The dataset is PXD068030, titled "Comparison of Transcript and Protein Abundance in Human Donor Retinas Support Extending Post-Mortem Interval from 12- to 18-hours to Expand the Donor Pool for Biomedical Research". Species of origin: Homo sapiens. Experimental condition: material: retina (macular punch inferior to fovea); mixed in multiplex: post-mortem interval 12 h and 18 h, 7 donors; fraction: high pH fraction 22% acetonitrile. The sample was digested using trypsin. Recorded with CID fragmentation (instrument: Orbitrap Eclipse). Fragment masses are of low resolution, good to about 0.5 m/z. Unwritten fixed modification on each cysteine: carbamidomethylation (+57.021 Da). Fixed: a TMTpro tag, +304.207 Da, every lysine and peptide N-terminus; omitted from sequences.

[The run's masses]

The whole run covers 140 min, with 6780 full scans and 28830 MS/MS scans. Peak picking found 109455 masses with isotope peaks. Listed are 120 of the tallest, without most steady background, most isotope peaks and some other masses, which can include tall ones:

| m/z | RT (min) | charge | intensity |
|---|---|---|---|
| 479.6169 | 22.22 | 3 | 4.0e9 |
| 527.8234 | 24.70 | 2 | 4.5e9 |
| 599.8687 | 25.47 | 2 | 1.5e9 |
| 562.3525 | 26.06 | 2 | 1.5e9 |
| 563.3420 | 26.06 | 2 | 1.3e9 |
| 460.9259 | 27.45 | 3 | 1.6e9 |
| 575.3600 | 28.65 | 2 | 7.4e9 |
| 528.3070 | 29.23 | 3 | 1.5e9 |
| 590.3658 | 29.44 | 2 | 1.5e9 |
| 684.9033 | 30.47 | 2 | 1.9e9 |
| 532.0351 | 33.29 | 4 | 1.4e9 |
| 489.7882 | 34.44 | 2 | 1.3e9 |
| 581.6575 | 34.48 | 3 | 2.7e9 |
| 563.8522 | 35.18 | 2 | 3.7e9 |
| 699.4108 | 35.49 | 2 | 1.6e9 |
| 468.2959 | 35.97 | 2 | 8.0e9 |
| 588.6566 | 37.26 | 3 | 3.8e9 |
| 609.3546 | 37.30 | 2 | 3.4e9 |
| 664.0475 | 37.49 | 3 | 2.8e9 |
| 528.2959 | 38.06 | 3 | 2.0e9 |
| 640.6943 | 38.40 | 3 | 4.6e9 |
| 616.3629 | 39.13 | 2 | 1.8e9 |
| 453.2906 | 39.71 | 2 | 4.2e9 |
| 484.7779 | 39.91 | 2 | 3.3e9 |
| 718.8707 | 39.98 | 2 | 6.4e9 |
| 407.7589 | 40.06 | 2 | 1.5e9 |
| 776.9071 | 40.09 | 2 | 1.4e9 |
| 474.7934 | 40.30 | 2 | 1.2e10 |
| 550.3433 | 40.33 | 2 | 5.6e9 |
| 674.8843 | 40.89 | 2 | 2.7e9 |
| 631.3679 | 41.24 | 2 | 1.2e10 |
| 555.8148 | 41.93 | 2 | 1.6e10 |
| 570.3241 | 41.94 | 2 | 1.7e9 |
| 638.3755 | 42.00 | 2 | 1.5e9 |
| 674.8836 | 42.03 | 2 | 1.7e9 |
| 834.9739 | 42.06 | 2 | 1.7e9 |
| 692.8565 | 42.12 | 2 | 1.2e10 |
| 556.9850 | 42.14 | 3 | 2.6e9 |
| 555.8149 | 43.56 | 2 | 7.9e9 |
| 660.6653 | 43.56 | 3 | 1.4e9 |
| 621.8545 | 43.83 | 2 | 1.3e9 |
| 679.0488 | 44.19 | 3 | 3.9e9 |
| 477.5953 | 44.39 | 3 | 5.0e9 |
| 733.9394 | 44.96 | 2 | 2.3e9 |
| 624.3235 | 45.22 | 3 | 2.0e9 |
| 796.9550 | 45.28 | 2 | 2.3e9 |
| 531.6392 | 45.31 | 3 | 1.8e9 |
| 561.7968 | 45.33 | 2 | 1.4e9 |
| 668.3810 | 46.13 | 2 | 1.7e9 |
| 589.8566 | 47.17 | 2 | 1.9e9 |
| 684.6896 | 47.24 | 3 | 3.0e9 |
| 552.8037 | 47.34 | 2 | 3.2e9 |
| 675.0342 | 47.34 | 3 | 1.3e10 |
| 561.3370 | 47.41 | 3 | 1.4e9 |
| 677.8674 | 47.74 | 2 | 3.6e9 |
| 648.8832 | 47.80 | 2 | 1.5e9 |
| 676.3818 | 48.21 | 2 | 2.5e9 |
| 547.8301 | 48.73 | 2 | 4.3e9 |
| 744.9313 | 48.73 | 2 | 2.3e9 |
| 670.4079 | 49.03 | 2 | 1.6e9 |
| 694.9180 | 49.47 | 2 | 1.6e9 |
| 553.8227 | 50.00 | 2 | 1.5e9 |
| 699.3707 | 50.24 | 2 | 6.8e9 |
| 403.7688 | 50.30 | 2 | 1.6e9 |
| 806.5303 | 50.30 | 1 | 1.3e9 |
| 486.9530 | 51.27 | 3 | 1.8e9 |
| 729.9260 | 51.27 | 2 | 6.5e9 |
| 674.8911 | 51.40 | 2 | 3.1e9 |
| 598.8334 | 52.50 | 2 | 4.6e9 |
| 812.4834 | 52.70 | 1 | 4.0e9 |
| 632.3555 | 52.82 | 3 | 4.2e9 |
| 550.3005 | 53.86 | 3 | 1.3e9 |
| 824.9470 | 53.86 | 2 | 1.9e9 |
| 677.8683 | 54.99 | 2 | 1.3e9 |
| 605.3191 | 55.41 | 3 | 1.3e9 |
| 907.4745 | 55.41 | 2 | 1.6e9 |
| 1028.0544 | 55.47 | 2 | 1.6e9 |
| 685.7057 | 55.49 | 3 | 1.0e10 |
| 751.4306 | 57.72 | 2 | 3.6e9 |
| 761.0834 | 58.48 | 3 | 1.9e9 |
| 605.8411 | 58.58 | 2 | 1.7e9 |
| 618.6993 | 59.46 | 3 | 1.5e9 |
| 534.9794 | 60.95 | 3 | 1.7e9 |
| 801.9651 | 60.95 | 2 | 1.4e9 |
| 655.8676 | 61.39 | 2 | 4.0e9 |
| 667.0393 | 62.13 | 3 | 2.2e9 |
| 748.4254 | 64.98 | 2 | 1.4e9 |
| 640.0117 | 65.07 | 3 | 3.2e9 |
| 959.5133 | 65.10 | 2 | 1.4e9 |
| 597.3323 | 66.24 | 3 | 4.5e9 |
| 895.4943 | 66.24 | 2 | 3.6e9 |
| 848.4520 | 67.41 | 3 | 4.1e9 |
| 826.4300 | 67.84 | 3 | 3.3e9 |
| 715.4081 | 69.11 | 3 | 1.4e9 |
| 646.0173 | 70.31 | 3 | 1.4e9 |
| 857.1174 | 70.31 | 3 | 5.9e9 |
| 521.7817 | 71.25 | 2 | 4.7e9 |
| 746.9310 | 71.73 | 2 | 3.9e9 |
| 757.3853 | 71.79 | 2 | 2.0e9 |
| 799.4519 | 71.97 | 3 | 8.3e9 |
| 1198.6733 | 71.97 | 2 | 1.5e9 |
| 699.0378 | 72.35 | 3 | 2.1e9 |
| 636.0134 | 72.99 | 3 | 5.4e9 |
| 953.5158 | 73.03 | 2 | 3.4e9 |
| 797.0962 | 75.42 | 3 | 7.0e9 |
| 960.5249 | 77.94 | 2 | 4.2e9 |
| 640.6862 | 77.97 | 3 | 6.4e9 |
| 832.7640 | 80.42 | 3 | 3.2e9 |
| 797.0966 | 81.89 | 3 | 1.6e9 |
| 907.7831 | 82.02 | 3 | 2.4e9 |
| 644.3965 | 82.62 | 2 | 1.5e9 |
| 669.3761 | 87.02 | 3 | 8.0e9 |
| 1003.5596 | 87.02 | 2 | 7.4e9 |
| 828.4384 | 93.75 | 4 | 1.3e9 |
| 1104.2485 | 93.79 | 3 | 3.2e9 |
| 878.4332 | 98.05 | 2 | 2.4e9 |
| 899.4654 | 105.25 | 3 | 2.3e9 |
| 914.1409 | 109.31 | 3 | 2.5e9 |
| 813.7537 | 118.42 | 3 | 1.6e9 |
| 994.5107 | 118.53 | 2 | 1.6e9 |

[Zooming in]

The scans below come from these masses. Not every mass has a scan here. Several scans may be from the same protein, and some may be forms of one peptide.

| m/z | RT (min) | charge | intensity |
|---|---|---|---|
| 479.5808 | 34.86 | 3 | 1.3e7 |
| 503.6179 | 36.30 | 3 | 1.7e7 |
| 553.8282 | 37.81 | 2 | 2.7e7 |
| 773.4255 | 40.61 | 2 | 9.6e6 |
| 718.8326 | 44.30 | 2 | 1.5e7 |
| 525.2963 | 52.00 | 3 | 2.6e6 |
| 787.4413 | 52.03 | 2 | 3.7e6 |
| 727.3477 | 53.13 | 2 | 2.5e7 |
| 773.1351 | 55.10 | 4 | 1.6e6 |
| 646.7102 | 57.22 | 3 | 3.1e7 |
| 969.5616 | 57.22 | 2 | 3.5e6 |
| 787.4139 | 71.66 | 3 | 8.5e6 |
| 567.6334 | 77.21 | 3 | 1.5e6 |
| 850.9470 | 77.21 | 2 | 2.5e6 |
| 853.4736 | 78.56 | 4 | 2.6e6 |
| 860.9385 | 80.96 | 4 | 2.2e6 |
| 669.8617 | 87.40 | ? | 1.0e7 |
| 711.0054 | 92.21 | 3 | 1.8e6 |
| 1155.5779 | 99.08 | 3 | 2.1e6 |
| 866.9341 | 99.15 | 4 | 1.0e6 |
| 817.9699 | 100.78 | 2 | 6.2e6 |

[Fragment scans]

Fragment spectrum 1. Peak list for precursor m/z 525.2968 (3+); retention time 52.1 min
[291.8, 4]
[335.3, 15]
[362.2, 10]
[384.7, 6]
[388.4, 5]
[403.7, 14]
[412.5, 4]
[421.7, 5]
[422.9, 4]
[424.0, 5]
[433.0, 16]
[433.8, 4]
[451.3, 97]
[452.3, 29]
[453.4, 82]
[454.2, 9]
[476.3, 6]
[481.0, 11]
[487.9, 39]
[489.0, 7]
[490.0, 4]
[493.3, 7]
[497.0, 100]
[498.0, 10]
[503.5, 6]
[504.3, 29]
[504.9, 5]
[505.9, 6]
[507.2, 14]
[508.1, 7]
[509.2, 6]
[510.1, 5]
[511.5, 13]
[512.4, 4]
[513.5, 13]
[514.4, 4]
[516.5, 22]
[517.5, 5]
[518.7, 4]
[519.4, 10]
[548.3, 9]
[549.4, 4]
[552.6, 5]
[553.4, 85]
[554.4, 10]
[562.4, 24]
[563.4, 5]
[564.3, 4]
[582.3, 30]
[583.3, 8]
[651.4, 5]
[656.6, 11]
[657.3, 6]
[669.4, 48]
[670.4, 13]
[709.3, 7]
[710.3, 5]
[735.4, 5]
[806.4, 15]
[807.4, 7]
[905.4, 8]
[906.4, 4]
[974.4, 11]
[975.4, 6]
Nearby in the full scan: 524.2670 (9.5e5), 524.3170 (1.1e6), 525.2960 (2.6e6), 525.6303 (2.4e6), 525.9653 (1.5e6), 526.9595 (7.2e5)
Suggested sequence: SDLDAVSMK
Est. probability: 99%
Protein: Microtubule-actin cross-linking factor 1, isoforms 1/2/3/4/5 (MACF1, Q9UPN3)
Identified fragments: y3++ = 335.3 | y4++ = 384.7 | b5++ = 403.7 | y1 = 451.3 | y1 iso1 = 452.3 | b6++ = 453.4 | b7-H2O++ = 487.9 | b7++ = 497.0 | b2 = 507.2 | prec-H2O+++ = 519.4 | b8-H2O++ = 553.4 | b8++ = 562.4 | y2 = 582.3 | y2 iso1 = 583.3 | y3-H2O = 651.4 | y3 = 669.4 | y3 iso1 = 670.4 | b4 = 735.4 | b5 = 806.4 | b5 iso1 = 807.4 | b6 = 905.4 | b6 iso1 = 906.4 | b7-H2O = 974.4 | b7-H2O iso1 = 975.4

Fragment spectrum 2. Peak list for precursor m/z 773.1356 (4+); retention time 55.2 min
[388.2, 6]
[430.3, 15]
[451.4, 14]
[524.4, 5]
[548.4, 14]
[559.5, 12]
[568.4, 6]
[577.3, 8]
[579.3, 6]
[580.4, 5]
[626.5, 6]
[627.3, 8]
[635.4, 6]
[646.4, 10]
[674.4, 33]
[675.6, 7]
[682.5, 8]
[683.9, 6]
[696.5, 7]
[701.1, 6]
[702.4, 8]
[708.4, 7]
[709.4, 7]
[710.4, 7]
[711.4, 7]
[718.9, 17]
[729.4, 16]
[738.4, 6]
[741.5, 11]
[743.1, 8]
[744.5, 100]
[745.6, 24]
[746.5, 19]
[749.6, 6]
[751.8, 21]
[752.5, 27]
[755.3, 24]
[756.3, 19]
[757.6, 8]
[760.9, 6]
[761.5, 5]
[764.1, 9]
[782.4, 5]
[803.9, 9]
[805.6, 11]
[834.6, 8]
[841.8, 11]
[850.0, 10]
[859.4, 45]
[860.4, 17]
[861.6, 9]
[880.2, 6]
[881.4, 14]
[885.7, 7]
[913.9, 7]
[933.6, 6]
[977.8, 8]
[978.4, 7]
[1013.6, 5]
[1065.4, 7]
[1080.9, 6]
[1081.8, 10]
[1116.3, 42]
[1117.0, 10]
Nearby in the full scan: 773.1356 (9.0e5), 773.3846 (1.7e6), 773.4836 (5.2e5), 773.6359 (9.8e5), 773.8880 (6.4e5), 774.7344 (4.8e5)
Suggested sequence: WIEETTAQQEM(+15.99)MKPGQAEDSR
Est. probability: 80%
Also possible: WIEETTAQQEMM(+15.99)KPGQAEDSR [15%]
Protein: Microtubule-actin cross-linking factor 1, isoforms 1/2/3/4/5 (MACF1, Q9UPN3)
Identified fragments for the leading candidate: y8++ = 430.3 | y5 = 577.3 | y9++ or y14-H2O+++ = 646.4 | b10++ = 760.9 | y12++ = 850.0 | y8 = 859.4 | y8 iso1 = 860.4 | y13++ = 913.9 | y15++ = 1013.6 | b13++ = 1116.3

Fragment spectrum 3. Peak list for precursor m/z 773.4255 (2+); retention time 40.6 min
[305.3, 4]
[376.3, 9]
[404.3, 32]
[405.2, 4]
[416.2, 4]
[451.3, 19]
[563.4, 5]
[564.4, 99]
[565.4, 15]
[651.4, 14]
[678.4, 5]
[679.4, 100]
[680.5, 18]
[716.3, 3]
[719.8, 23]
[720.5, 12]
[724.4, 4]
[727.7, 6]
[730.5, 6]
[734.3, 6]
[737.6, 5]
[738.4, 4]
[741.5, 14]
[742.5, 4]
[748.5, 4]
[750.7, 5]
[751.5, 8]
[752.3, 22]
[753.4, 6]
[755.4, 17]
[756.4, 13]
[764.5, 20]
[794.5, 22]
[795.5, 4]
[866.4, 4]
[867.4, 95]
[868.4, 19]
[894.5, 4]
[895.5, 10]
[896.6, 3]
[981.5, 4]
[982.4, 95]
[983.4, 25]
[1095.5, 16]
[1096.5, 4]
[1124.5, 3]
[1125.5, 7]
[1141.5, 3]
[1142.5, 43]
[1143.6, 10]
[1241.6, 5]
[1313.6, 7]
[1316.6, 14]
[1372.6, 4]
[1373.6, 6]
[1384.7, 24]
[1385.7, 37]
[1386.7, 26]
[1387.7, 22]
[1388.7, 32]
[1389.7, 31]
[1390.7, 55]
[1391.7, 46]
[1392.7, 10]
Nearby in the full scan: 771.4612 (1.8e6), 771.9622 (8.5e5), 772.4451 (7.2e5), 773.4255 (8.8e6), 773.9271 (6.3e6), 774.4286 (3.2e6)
Suggested sequence: VCSTN(+0.98)DLK
Est. probability: 30%
Also possible: anything else [70%]
Protein: Poly [ADP-ribose] polymerase 1 (PARP1, P09874), if the peptide is right
Identified fragments: a1 = 376.3 | b1 = 404.3 | b1 iso1 = 405.2 | y1 = 451.3 | y2 = 564.4 | y2 iso1 = 565.4 | b3 = 651.4 | y3 = 679.4 | y3 iso1 = 680.5 | a4 = 724.4 | b4-H2O = 734.3 | b4 = 752.3 | b4 iso1 = 753.4 | prec-H2O++ = 764.5 | y4 = 794.5 | y4 iso1 = 795.5 | b5 = 867.4 | b5 iso1 = 868.4 | y5 = 895.5 | y5 iso1 = 896.6 | y6 or b6 = 982.4 | b7 = 1095.5 | b7 iso1 = 1096.5 | y7-H2O = 1124.5 | y7-NH3 = 1125.5 | y7 = 1142.5 | y7 iso1 = 1143.6

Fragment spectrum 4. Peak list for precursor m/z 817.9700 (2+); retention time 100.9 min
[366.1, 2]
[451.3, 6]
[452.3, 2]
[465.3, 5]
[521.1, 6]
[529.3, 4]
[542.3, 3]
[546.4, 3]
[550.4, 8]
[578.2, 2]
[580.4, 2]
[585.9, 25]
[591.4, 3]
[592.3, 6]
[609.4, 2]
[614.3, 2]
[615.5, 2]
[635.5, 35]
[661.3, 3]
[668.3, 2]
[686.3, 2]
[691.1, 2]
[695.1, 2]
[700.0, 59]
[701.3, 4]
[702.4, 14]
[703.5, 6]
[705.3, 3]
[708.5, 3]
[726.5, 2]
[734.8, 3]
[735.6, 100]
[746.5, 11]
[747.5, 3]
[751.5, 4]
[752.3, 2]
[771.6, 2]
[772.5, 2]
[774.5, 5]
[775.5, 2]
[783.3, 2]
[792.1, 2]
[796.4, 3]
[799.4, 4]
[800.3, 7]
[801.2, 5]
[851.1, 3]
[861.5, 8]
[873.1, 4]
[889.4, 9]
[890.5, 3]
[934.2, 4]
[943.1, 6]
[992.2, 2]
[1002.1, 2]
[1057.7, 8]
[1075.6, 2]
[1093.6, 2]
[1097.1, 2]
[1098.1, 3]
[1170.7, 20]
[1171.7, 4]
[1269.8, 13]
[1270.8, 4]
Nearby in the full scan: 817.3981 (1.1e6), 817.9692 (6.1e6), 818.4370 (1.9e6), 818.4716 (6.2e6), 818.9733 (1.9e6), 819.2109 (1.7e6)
Suggested sequence: AGLTVDPVIVEAF
Est. probability: 90%
Protein: Phosphatidylinositol 4-kinase alpha (PI4KA, P42356)
Identified fragments: y3 = 366.1 | y4 = 465.3 | b3 = 546.4 | y5 = 578.2 | b5 = 746.5 | b5 iso1 = 747.5 | y7 = 774.5 | y7 iso1 = 775.5 | b6 = 861.5 | y8 = 889.4 | y8 iso1 = 890.5 | b8 = 1057.7 | b9 = 1170.7 | b9 iso1 = 1171.7 | b10 = 1269.8 | b10 iso1 = 1270.8

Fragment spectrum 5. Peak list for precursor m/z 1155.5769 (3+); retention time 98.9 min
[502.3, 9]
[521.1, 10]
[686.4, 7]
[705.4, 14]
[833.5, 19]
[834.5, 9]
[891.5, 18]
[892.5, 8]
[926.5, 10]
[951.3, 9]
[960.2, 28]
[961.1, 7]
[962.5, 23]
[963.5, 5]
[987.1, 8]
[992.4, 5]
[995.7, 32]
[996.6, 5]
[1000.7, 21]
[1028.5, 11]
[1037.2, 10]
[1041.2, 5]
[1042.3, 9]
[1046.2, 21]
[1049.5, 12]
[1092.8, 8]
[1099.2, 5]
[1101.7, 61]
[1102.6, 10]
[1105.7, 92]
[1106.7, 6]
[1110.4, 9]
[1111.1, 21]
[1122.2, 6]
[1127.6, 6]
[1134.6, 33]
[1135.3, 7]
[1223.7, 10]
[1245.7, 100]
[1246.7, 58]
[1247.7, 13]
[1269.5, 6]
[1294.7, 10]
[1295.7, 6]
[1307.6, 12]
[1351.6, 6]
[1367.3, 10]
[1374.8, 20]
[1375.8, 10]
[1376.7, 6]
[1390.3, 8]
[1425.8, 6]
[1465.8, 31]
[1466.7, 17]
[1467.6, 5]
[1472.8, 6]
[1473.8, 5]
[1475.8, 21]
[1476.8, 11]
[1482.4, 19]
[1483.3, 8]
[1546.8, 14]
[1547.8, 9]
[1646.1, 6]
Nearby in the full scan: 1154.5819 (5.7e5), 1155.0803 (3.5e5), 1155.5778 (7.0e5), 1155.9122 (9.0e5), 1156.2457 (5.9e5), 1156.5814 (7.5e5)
Suggested sequence: EEAAWASSSAGNPADGLATEPESVFALDVLR
Est. probability: 99%
Protein: Surfeit locus protein 6 (SURF6, O75683)
Identified fragments: y4 = 502.3 | y6 = 686.4 | b4 = 705.4 | y7 = 833.5 | y7 iso1 = 834.5 | b5 = 891.5 | b5 iso1 = 892.5 | b17++ = 960.2 | b6 = 962.5 | b6 iso1 = 963.5 | b18++ = 995.7 | y19++ = 1000.7 | b19-H2O++ = 1037.2 | b19++ = 1046.2 | b7 = 1049.5 | b20-H2O++ = 1101.7 | b9 or b22++ = 1223.7 | y11 = 1245.7 | y11 iso1 = 1246.7 | b10 = 1294.7 | b10 iso1 = 1295.7 | b24-H2O++ = 1307.6 | b11 = 1351.6 | y12 = 1374.8 | y12 iso1 = 1375.8 | b25++ = 1390.3 | b26++ = 1425.8 | b12 = 1465.8 | b12 iso1 = 1466.7 | y13 = 1475.8 | y13 iso1 = 1476.8 | b27++ = 1482.4 | y14 = 1546.8 | y14 iso1 = 1547.8 | b30++ = 1646.1

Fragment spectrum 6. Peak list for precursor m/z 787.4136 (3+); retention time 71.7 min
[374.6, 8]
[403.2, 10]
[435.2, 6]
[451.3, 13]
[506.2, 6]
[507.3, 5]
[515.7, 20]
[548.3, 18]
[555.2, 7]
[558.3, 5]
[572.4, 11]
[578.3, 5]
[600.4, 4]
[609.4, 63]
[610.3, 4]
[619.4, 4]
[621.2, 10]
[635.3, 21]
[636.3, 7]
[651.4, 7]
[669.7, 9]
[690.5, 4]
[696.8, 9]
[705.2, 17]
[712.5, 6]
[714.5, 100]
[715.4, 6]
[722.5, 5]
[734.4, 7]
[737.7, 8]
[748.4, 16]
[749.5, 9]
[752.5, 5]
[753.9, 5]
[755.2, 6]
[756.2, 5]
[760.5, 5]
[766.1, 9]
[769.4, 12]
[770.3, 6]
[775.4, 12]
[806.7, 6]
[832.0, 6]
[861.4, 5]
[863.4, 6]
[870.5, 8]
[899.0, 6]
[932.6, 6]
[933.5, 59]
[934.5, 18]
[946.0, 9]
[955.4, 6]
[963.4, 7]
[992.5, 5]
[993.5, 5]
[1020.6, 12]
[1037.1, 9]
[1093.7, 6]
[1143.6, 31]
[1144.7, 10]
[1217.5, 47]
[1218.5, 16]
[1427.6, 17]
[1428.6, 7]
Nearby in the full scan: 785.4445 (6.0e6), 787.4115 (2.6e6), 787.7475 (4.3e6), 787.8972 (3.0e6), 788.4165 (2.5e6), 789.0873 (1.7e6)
Suggested sequence: AMAGLGQPLPQEELDAM(+15.99)IR
Est. probability: 99%
Protein: Calmodulin-like protein 5 (CALML5, Q9NZT1), a common contaminant
Identified fragments: b6++ = 403.2 | y3 = 435.2 | y4 = 506.2 | b8++ = 515.7 | b9++ = 572.4 | b3 = 578.3 | y10++ = 609.4 | y5 = 621.2 | b4 = 635.3 | b4 iso1 = 636.3 | y12++ = 714.5 | y6 = 734.4 | b5 = 748.4 | y13-H2O++ = 769.4 | b14-H2O++ = 861.4 | b14++ = 870.5 | b7 = 933.5 | b7 iso1 = 934.5 | b16++ = 963.4 | y8 = 992.5 | y18++ = 993.5 | b17++ = 1037.1 | b18++ = 1093.7 | b9 = 1143.6 | b9 iso1 = 1144.7 | y10 = 1217.5 | y10 iso1 = 1218.5 | y12 = 1427.6 | y12 iso1 = 1428.6

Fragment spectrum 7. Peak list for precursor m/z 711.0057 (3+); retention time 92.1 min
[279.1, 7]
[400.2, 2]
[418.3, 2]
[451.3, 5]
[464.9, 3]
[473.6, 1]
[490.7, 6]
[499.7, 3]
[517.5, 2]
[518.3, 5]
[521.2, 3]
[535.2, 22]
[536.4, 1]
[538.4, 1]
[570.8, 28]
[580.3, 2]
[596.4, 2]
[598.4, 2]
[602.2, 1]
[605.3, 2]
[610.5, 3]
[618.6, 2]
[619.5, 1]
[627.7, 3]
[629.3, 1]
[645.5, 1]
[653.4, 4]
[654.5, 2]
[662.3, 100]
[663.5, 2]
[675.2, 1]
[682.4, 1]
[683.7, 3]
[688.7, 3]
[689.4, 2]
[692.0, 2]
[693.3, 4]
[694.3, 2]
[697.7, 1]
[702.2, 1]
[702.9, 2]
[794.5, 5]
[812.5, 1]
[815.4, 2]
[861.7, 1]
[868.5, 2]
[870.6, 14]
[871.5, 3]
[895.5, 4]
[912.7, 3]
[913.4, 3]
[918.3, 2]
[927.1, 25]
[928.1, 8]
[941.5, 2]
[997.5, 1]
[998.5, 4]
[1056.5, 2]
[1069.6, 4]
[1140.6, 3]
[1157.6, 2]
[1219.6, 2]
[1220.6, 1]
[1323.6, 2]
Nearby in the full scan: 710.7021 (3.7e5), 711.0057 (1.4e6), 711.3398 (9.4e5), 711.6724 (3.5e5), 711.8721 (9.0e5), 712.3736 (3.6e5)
Suggested sequence: TYDMIQYYQNDIPY
Est. probability: 90%
Protein: Phosphatidylinositol 4-kinase alpha (PI4KA, P42356)
Identified fragments: y2 = 279.1 | b7++ = 610.5 | b11++ = 870.6 | b12++ = 927.1 | b6 = 1056.5

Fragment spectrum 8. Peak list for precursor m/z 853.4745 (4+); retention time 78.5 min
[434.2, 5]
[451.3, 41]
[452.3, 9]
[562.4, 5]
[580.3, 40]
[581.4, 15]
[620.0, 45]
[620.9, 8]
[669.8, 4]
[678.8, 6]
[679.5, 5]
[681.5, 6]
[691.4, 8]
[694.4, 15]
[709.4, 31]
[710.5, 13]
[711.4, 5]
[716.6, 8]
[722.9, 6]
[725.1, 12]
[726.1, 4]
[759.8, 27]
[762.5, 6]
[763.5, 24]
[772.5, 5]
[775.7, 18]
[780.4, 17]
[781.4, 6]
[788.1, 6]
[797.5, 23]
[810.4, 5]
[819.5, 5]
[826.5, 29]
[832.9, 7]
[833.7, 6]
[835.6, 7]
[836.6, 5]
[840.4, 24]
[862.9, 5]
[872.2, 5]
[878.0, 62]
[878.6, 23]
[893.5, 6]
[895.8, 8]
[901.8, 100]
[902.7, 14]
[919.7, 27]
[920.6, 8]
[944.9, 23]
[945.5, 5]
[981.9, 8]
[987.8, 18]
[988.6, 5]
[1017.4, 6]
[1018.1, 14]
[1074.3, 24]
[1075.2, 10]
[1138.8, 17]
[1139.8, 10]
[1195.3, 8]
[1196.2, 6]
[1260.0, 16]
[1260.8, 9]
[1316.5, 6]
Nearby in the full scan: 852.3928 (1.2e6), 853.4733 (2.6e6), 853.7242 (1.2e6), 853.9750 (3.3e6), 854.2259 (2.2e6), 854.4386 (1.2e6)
Suggested sequence: EEDQKPLTSSNPVLELELAEEK
Est. probability: 99%
Protein: Pre-mRNA-splicing factor 18 (PRPF18, Q99633)
Identified fragments: y1 = 451.3 | y1 iso1 = 452.3 | y2-H2O = 562.4 | y2 = 580.3 | y2 iso1 = 581.4 | b5++ = 620.0 | y3-H2O = 691.4 | y3 = 709.4 | y3 iso1 = 710.5 | b7++ = 725.1 | y4-H2O = 762.5 | y4-NH3 = 763.5 | b8++ = 775.7 | y4 = 780.4 | y4 iso1 = 781.4 | y5 = 893.5 | b11++ = 919.7 | y15++ = 981.9 | b14++ = 1074.3 | b15++ = 1138.8 | b16++ = 1195.3 | b17++ = 1260.0 | b18++ = 1316.5

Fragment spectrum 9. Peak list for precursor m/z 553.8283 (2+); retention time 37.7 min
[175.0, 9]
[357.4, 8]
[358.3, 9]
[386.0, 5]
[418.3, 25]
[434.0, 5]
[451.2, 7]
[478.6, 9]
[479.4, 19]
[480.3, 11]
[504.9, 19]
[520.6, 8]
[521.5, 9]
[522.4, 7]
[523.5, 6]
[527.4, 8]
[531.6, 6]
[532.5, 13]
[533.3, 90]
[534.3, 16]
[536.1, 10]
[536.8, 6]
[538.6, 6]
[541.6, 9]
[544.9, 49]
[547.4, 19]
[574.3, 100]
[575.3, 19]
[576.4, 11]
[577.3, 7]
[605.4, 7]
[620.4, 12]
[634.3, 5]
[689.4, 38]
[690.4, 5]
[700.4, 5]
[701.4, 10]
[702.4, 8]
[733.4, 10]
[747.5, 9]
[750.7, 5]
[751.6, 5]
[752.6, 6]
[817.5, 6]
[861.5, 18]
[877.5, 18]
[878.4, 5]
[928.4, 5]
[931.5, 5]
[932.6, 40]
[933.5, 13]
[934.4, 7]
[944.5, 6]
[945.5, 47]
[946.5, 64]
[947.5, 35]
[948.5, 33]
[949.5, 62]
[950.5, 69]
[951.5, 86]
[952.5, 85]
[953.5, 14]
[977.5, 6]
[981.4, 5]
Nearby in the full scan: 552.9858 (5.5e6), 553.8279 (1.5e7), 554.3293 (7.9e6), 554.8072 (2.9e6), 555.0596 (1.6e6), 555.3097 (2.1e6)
Suggested sequence: IDSLQAR
Est. probability: 98%
Protein: a variant or close relative of Microtubule-actin cross-linking factor 1, isoforms 1/2/3/4/5 (MACF1, Q9UPN3)
Identified fragments: y1 = 175.0 | b1 = 418.3 | b2 = 533.3 | b2 iso1 = 534.3 | prec-H2O++ = 544.9 | y5 = 574.3 | y5 iso1 = 575.3 | b3 = 620.4 | y6 = 689.4 | y6 iso1 = 690.4 | b4 = 733.4 | b5 = 861.5 | b6 = 932.6 | b6 iso1 = 933.5

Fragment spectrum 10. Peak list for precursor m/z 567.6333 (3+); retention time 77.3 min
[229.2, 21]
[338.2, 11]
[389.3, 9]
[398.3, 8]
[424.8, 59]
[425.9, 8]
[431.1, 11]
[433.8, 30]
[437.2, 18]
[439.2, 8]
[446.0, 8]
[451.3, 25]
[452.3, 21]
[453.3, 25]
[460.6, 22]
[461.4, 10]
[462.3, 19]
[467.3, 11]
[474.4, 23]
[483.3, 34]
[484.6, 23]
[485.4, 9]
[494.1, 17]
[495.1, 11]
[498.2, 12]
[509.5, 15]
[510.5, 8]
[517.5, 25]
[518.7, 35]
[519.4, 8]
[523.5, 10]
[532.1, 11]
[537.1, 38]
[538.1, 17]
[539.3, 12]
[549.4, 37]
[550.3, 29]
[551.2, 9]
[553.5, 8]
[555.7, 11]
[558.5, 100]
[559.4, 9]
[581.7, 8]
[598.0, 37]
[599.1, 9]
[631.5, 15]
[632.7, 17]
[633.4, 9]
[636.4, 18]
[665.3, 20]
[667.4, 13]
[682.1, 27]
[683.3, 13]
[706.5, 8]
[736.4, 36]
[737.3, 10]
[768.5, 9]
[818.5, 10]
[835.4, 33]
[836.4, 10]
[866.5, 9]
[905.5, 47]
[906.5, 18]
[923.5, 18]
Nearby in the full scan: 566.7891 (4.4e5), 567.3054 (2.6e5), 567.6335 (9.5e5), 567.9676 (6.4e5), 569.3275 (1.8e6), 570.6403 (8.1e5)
Suggested sequence: LEM(+15.99)TAVADIFDR
Est. probability: 90%
Protein: Microtubule-actin cross-linking factor 1, isoforms 1/2/3/4/5 (MACF1, Q9UPN3)
Identified fragments: b5++ = 433.8 | y3 = 437.2 | b6-H2O++ = 474.4 | b6++ = 483.3 | b7++ = 518.7 | a2 = 519.4 | y4 = 550.3 | y4 iso1 = 551.2 | y5 = 665.3 | b10++ = 706.5 | y6 = 736.4 | y6 iso1 = 737.3 | y7 = 835.4 | y7 iso1 = 836.4 | b5 = 866.5

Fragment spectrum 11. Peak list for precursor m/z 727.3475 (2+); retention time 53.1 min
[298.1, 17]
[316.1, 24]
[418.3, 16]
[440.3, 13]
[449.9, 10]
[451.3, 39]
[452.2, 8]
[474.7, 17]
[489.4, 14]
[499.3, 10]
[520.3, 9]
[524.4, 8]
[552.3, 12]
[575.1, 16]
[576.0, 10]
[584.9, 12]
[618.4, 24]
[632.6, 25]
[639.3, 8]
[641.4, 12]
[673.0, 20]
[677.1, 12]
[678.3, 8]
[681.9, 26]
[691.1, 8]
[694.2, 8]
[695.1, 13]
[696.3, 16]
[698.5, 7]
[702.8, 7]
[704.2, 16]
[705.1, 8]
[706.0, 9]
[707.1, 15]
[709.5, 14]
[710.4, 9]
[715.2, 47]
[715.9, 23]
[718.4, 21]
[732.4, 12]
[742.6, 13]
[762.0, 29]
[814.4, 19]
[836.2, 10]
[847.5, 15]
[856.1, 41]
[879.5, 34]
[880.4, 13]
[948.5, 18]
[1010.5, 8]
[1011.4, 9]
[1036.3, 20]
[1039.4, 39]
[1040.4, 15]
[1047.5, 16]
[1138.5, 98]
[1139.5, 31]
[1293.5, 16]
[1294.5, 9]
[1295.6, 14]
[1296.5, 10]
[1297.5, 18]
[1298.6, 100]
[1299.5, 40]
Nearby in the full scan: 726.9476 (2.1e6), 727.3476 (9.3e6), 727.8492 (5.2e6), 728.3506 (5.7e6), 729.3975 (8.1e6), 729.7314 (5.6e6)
Suggested sequence: LAENFCVCH
Est. probability: 99%
Protein: Adenylate kinase 2, mitochondrial (AK2, P54819)
Identified fragments: y2-H2O = 298.1 | y2 = 316.1 | b1 = 418.3 | b2 = 489.4 | y4 = 575.1 | b3 = 618.4 | prec-H2O++ = 718.4 | b4 = 732.4 | y6 = 836.2 | b5 = 879.5 | b5 iso1 = 880.4 | y8 = 1036.3 | b6 = 1039.4 | b6 iso1 = 1040.4 | b7 = 1138.5 | b7 iso1 = 1139.5 | b8 = 1298.6 | b8 iso1 = 1299.5

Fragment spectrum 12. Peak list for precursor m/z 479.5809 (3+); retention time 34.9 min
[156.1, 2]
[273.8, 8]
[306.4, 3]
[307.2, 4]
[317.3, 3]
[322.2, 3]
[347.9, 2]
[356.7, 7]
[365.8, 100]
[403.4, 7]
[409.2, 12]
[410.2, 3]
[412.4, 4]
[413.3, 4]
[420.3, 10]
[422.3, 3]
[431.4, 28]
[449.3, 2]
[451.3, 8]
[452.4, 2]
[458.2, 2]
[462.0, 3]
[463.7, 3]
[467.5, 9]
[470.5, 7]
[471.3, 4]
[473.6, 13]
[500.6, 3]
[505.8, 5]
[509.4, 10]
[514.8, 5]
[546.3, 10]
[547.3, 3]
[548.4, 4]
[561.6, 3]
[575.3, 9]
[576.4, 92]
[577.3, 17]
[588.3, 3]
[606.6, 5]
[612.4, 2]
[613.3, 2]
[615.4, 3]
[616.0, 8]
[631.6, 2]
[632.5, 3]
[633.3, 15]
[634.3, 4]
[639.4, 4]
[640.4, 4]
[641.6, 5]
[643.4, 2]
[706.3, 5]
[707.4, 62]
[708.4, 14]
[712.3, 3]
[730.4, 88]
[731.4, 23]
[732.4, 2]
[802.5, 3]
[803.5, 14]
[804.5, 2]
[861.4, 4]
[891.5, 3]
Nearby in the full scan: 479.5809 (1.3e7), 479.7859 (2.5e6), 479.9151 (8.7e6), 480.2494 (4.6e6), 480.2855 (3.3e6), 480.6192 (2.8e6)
Suggested sequence: N(+0.98)GVMPSHFSR
Est. probability: 99%
Protein: Small ribosomal subunit protein eS19 (RPS19, P39019)
Identified fragments: y5++ = 317.3 | y6++ = 365.8 | y3 = 409.2 | y3 iso1 = 410.2 | b1 = 420.3 | y7++ = 431.4 | a2 = 449.3 | prec-H2O+++ = 473.6 | y9++ = 509.4 | b7++ = 514.8 | y4 = 546.3 | y4 iso1 = 547.3 | a3 = 548.4 | b3 = 576.4 | b3 iso1 = 577.3 | b8++ = 588.3 | y5-H2O = 615.4 | y5 = 633.3 | y5 iso1 = 634.3 | b4 = 707.4 | b4 iso1 = 708.4 | y6 = 730.4 | y6 iso1 = 731.4 | y7 = 861.4 | b6 = 891.5

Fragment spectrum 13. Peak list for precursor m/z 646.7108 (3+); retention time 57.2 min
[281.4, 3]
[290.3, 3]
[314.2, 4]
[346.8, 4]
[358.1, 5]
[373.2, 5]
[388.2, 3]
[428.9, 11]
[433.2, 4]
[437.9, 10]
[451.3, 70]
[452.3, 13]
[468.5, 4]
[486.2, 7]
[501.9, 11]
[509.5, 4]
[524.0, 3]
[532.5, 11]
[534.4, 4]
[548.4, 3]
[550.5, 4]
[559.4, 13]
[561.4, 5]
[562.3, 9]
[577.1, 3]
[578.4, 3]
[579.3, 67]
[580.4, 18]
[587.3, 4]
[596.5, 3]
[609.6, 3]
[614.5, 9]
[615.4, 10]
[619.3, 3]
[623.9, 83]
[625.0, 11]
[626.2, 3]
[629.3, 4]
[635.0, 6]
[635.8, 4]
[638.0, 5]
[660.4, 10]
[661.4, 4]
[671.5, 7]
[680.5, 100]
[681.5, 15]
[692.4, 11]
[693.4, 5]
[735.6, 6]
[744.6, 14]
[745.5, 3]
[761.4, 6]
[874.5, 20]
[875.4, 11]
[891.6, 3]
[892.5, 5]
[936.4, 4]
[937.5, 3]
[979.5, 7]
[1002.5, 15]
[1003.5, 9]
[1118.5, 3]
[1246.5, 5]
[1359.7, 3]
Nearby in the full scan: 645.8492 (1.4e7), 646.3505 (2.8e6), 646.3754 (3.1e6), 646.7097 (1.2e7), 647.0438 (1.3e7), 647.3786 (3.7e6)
Suggested sequence: QVQTLQDELQK
Est. probability: 99%
Protein: Microtubule-actin cross-linking factor 1, isoforms 1/2/3/4/5 (MACF1, Q9UPN3)
Identified fragments: y2++ = 290.3 | y3++ = 346.8 | b5-H2O++ = 428.9 | b5++ = 437.9 | y1 = 451.3 | y1 iso1 = 452.3 | b6++ = 501.9 | b2 or y6++ = 532.5 | b7++ = 559.4 | y2-H2O = 561.4 | y2-NH3 = 562.3 | y2 = 579.3 | y2 iso1 = 580.4 | b8++ = 623.9 | b3 = 660.4 | b3 iso1 = 661.4 | b9++ = 680.5 | y3 = 692.4 | y3 iso1 = 693.4 | b10++ or y10-H2O++ = 744.6 | b4 = 761.4 | b5 = 874.5 | b5 iso1 = 875.4 | y5 = 936.4 | b6 = 1002.5 | b6 iso1 = 1003.5 | b8 = 1246.5 | b9 = 1359.7

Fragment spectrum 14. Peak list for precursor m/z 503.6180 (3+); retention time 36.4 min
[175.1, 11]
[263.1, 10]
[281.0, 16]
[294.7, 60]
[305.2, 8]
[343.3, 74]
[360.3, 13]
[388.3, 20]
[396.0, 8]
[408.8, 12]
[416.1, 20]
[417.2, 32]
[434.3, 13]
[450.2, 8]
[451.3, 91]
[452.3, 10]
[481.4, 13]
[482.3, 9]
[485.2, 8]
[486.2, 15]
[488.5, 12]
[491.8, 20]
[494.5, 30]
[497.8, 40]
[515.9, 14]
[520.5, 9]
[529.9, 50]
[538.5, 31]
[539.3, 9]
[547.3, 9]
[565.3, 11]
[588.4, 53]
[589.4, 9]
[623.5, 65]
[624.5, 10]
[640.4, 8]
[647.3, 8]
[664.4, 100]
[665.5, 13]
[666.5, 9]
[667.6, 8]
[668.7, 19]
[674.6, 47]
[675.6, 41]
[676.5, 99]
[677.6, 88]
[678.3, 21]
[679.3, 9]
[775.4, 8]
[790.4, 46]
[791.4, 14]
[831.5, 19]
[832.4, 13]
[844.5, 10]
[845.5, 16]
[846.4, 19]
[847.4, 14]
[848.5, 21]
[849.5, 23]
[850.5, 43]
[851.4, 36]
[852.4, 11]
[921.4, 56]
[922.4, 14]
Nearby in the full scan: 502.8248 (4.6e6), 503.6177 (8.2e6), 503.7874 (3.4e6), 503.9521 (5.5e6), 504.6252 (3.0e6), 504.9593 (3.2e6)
Suggested sequence: ELENMHK
Est. probability: 99%
Protein: Microtubule-actin cross-linking factor 1, isoforms 1/2/3/4/5 (MACF1, Q9UPN3)
Identified fragments: y2++ = 294.7 | y3++ = 360.3 | b4++ = 396.0 | y4++ = 417.2 | b1 or y1-NH3 = 434.3 | y1 = 451.3 | y1 iso1 = 452.3 | prec-H2O+++ = 497.8 | b6++ = 529.9 | y6++ = 538.5 | b2 = 547.3 | y2 = 588.4 | y2 iso1 = 589.4 | b3 = 676.5 | b4 = 790.4 | b4 iso1 = 791.4 | b5 = 921.4 | b5 iso1 = 922.4

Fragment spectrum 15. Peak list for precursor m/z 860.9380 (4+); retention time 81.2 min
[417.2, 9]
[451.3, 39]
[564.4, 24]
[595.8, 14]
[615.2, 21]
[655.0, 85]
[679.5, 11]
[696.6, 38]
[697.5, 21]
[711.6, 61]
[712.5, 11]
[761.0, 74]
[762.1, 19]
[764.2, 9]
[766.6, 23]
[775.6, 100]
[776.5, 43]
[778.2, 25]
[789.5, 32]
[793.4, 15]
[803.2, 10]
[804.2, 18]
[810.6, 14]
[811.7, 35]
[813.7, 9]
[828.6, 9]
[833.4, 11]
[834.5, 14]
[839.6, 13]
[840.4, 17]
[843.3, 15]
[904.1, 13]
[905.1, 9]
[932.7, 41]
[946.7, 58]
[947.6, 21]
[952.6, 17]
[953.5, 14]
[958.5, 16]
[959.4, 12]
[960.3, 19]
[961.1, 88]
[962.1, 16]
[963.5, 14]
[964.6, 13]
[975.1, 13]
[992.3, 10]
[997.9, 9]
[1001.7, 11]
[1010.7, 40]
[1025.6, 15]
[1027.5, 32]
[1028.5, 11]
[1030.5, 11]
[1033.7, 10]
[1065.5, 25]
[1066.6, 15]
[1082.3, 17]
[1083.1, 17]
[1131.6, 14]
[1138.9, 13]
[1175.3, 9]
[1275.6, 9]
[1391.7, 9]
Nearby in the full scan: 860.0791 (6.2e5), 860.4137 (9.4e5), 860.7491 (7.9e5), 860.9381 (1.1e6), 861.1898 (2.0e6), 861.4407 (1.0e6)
Suggested sequence: IDQQYLNEIVGGQEPGEEDTQNDLK
Est. probability: 99%
Protein: Pre-mRNA-splicing factor 18 (PRPF18, Q99633)
Identified fragments: y1 = 451.3 | y2 = 564.4 | b8++ = 655.0 | y3 = 679.5 | b9++ = 711.6 | b10++ = 761.0 | y11++ = 775.6 | b4 = 789.5 | y4 = 793.4 | y13++ = 904.1 | y14++ = 932.7 | b14++ = 946.7 | b5 = 952.6 | b5 iso1 = 953.5 | y15++ = 961.1 | y16++ = 1010.7 | b6 = 1065.5 | b6 iso1 = 1066.6 | y18++ = 1131.6

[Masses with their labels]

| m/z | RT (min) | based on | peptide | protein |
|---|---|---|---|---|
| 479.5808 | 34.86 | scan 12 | N(+0.98)GVMPSHFSR | RPS19 |
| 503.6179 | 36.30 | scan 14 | ELENMHK | MACF1 |
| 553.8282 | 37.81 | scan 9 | IDSLQAR | a variant or close relative of MACF1 |
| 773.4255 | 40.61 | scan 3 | VCSTN(+0.98)DLK (only a guess) | PARP1, if the peptide is right |
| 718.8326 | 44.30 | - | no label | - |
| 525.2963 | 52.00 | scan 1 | SDLDAVSMK | MACF1 |
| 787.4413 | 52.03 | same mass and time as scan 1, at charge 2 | SDLDAVSMK | MACF1 |
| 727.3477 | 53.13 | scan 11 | LAENFCVCH | AK2 |
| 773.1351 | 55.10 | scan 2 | WIEETTAQQEM(+15.99)MKPGQAEDSR (site uncertain) | MACF1 |
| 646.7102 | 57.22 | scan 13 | QVQTLQDELQK | MACF1 |
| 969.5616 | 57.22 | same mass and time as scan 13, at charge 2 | QVQTLQDELQK | MACF1 |
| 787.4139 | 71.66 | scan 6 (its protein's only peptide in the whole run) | AMAGLGQPLPQEELDAM(+15.99)IR | CALML5, a contaminant (rests on one peptide) |
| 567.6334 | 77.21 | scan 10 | LEM(+15.99)TAVADIFDR | MACF1 |
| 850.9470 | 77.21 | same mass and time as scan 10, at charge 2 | LEM(+15.99)TAVADIFDR | MACF1 |
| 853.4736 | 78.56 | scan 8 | EEDQKPLTSSNPVLELELAEEK | PRPF18 |
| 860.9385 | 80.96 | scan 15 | IDQQYLNEIVGGQEPGEEDTQNDLK | PRPF18 |
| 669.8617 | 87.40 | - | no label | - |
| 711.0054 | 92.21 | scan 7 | TYDMIQYYQNDIPY | PI4KA |
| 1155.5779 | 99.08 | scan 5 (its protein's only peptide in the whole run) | EEAAWASSSAGNPADGLATEPESVFALDVLR | SURF6 (rests on one peptide) |
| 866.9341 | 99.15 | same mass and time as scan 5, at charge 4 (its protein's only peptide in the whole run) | EEAAWASSSAGNPADGLATEPESVFALDVLR | SURF6 (rests on one peptide) |
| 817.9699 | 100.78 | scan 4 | AGLTVDPVIVEAF | PI4KA |

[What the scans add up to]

- Scans 1, 2, 9, 10, 13 and 14: 6 peptides of Microtubule-actin cross-linking factor 1, isoforms 1/2/3/4/5 (MACF1, Q9UPN3) or of its close relatives.
- Scans 4 and 7: 2 peptides of Phosphatidylinositol 4-kinase alpha (PI4KA, P42356). These scans cover residues 579-591 and 2089-2102 of its 2102 residues.
- Scans 8 and 15: 2 peptides of Pre-mRNA-splicing factor 18 (PRPF18, Q99633). These scans cover residues 53-74 and 134-158 of its 342 residues.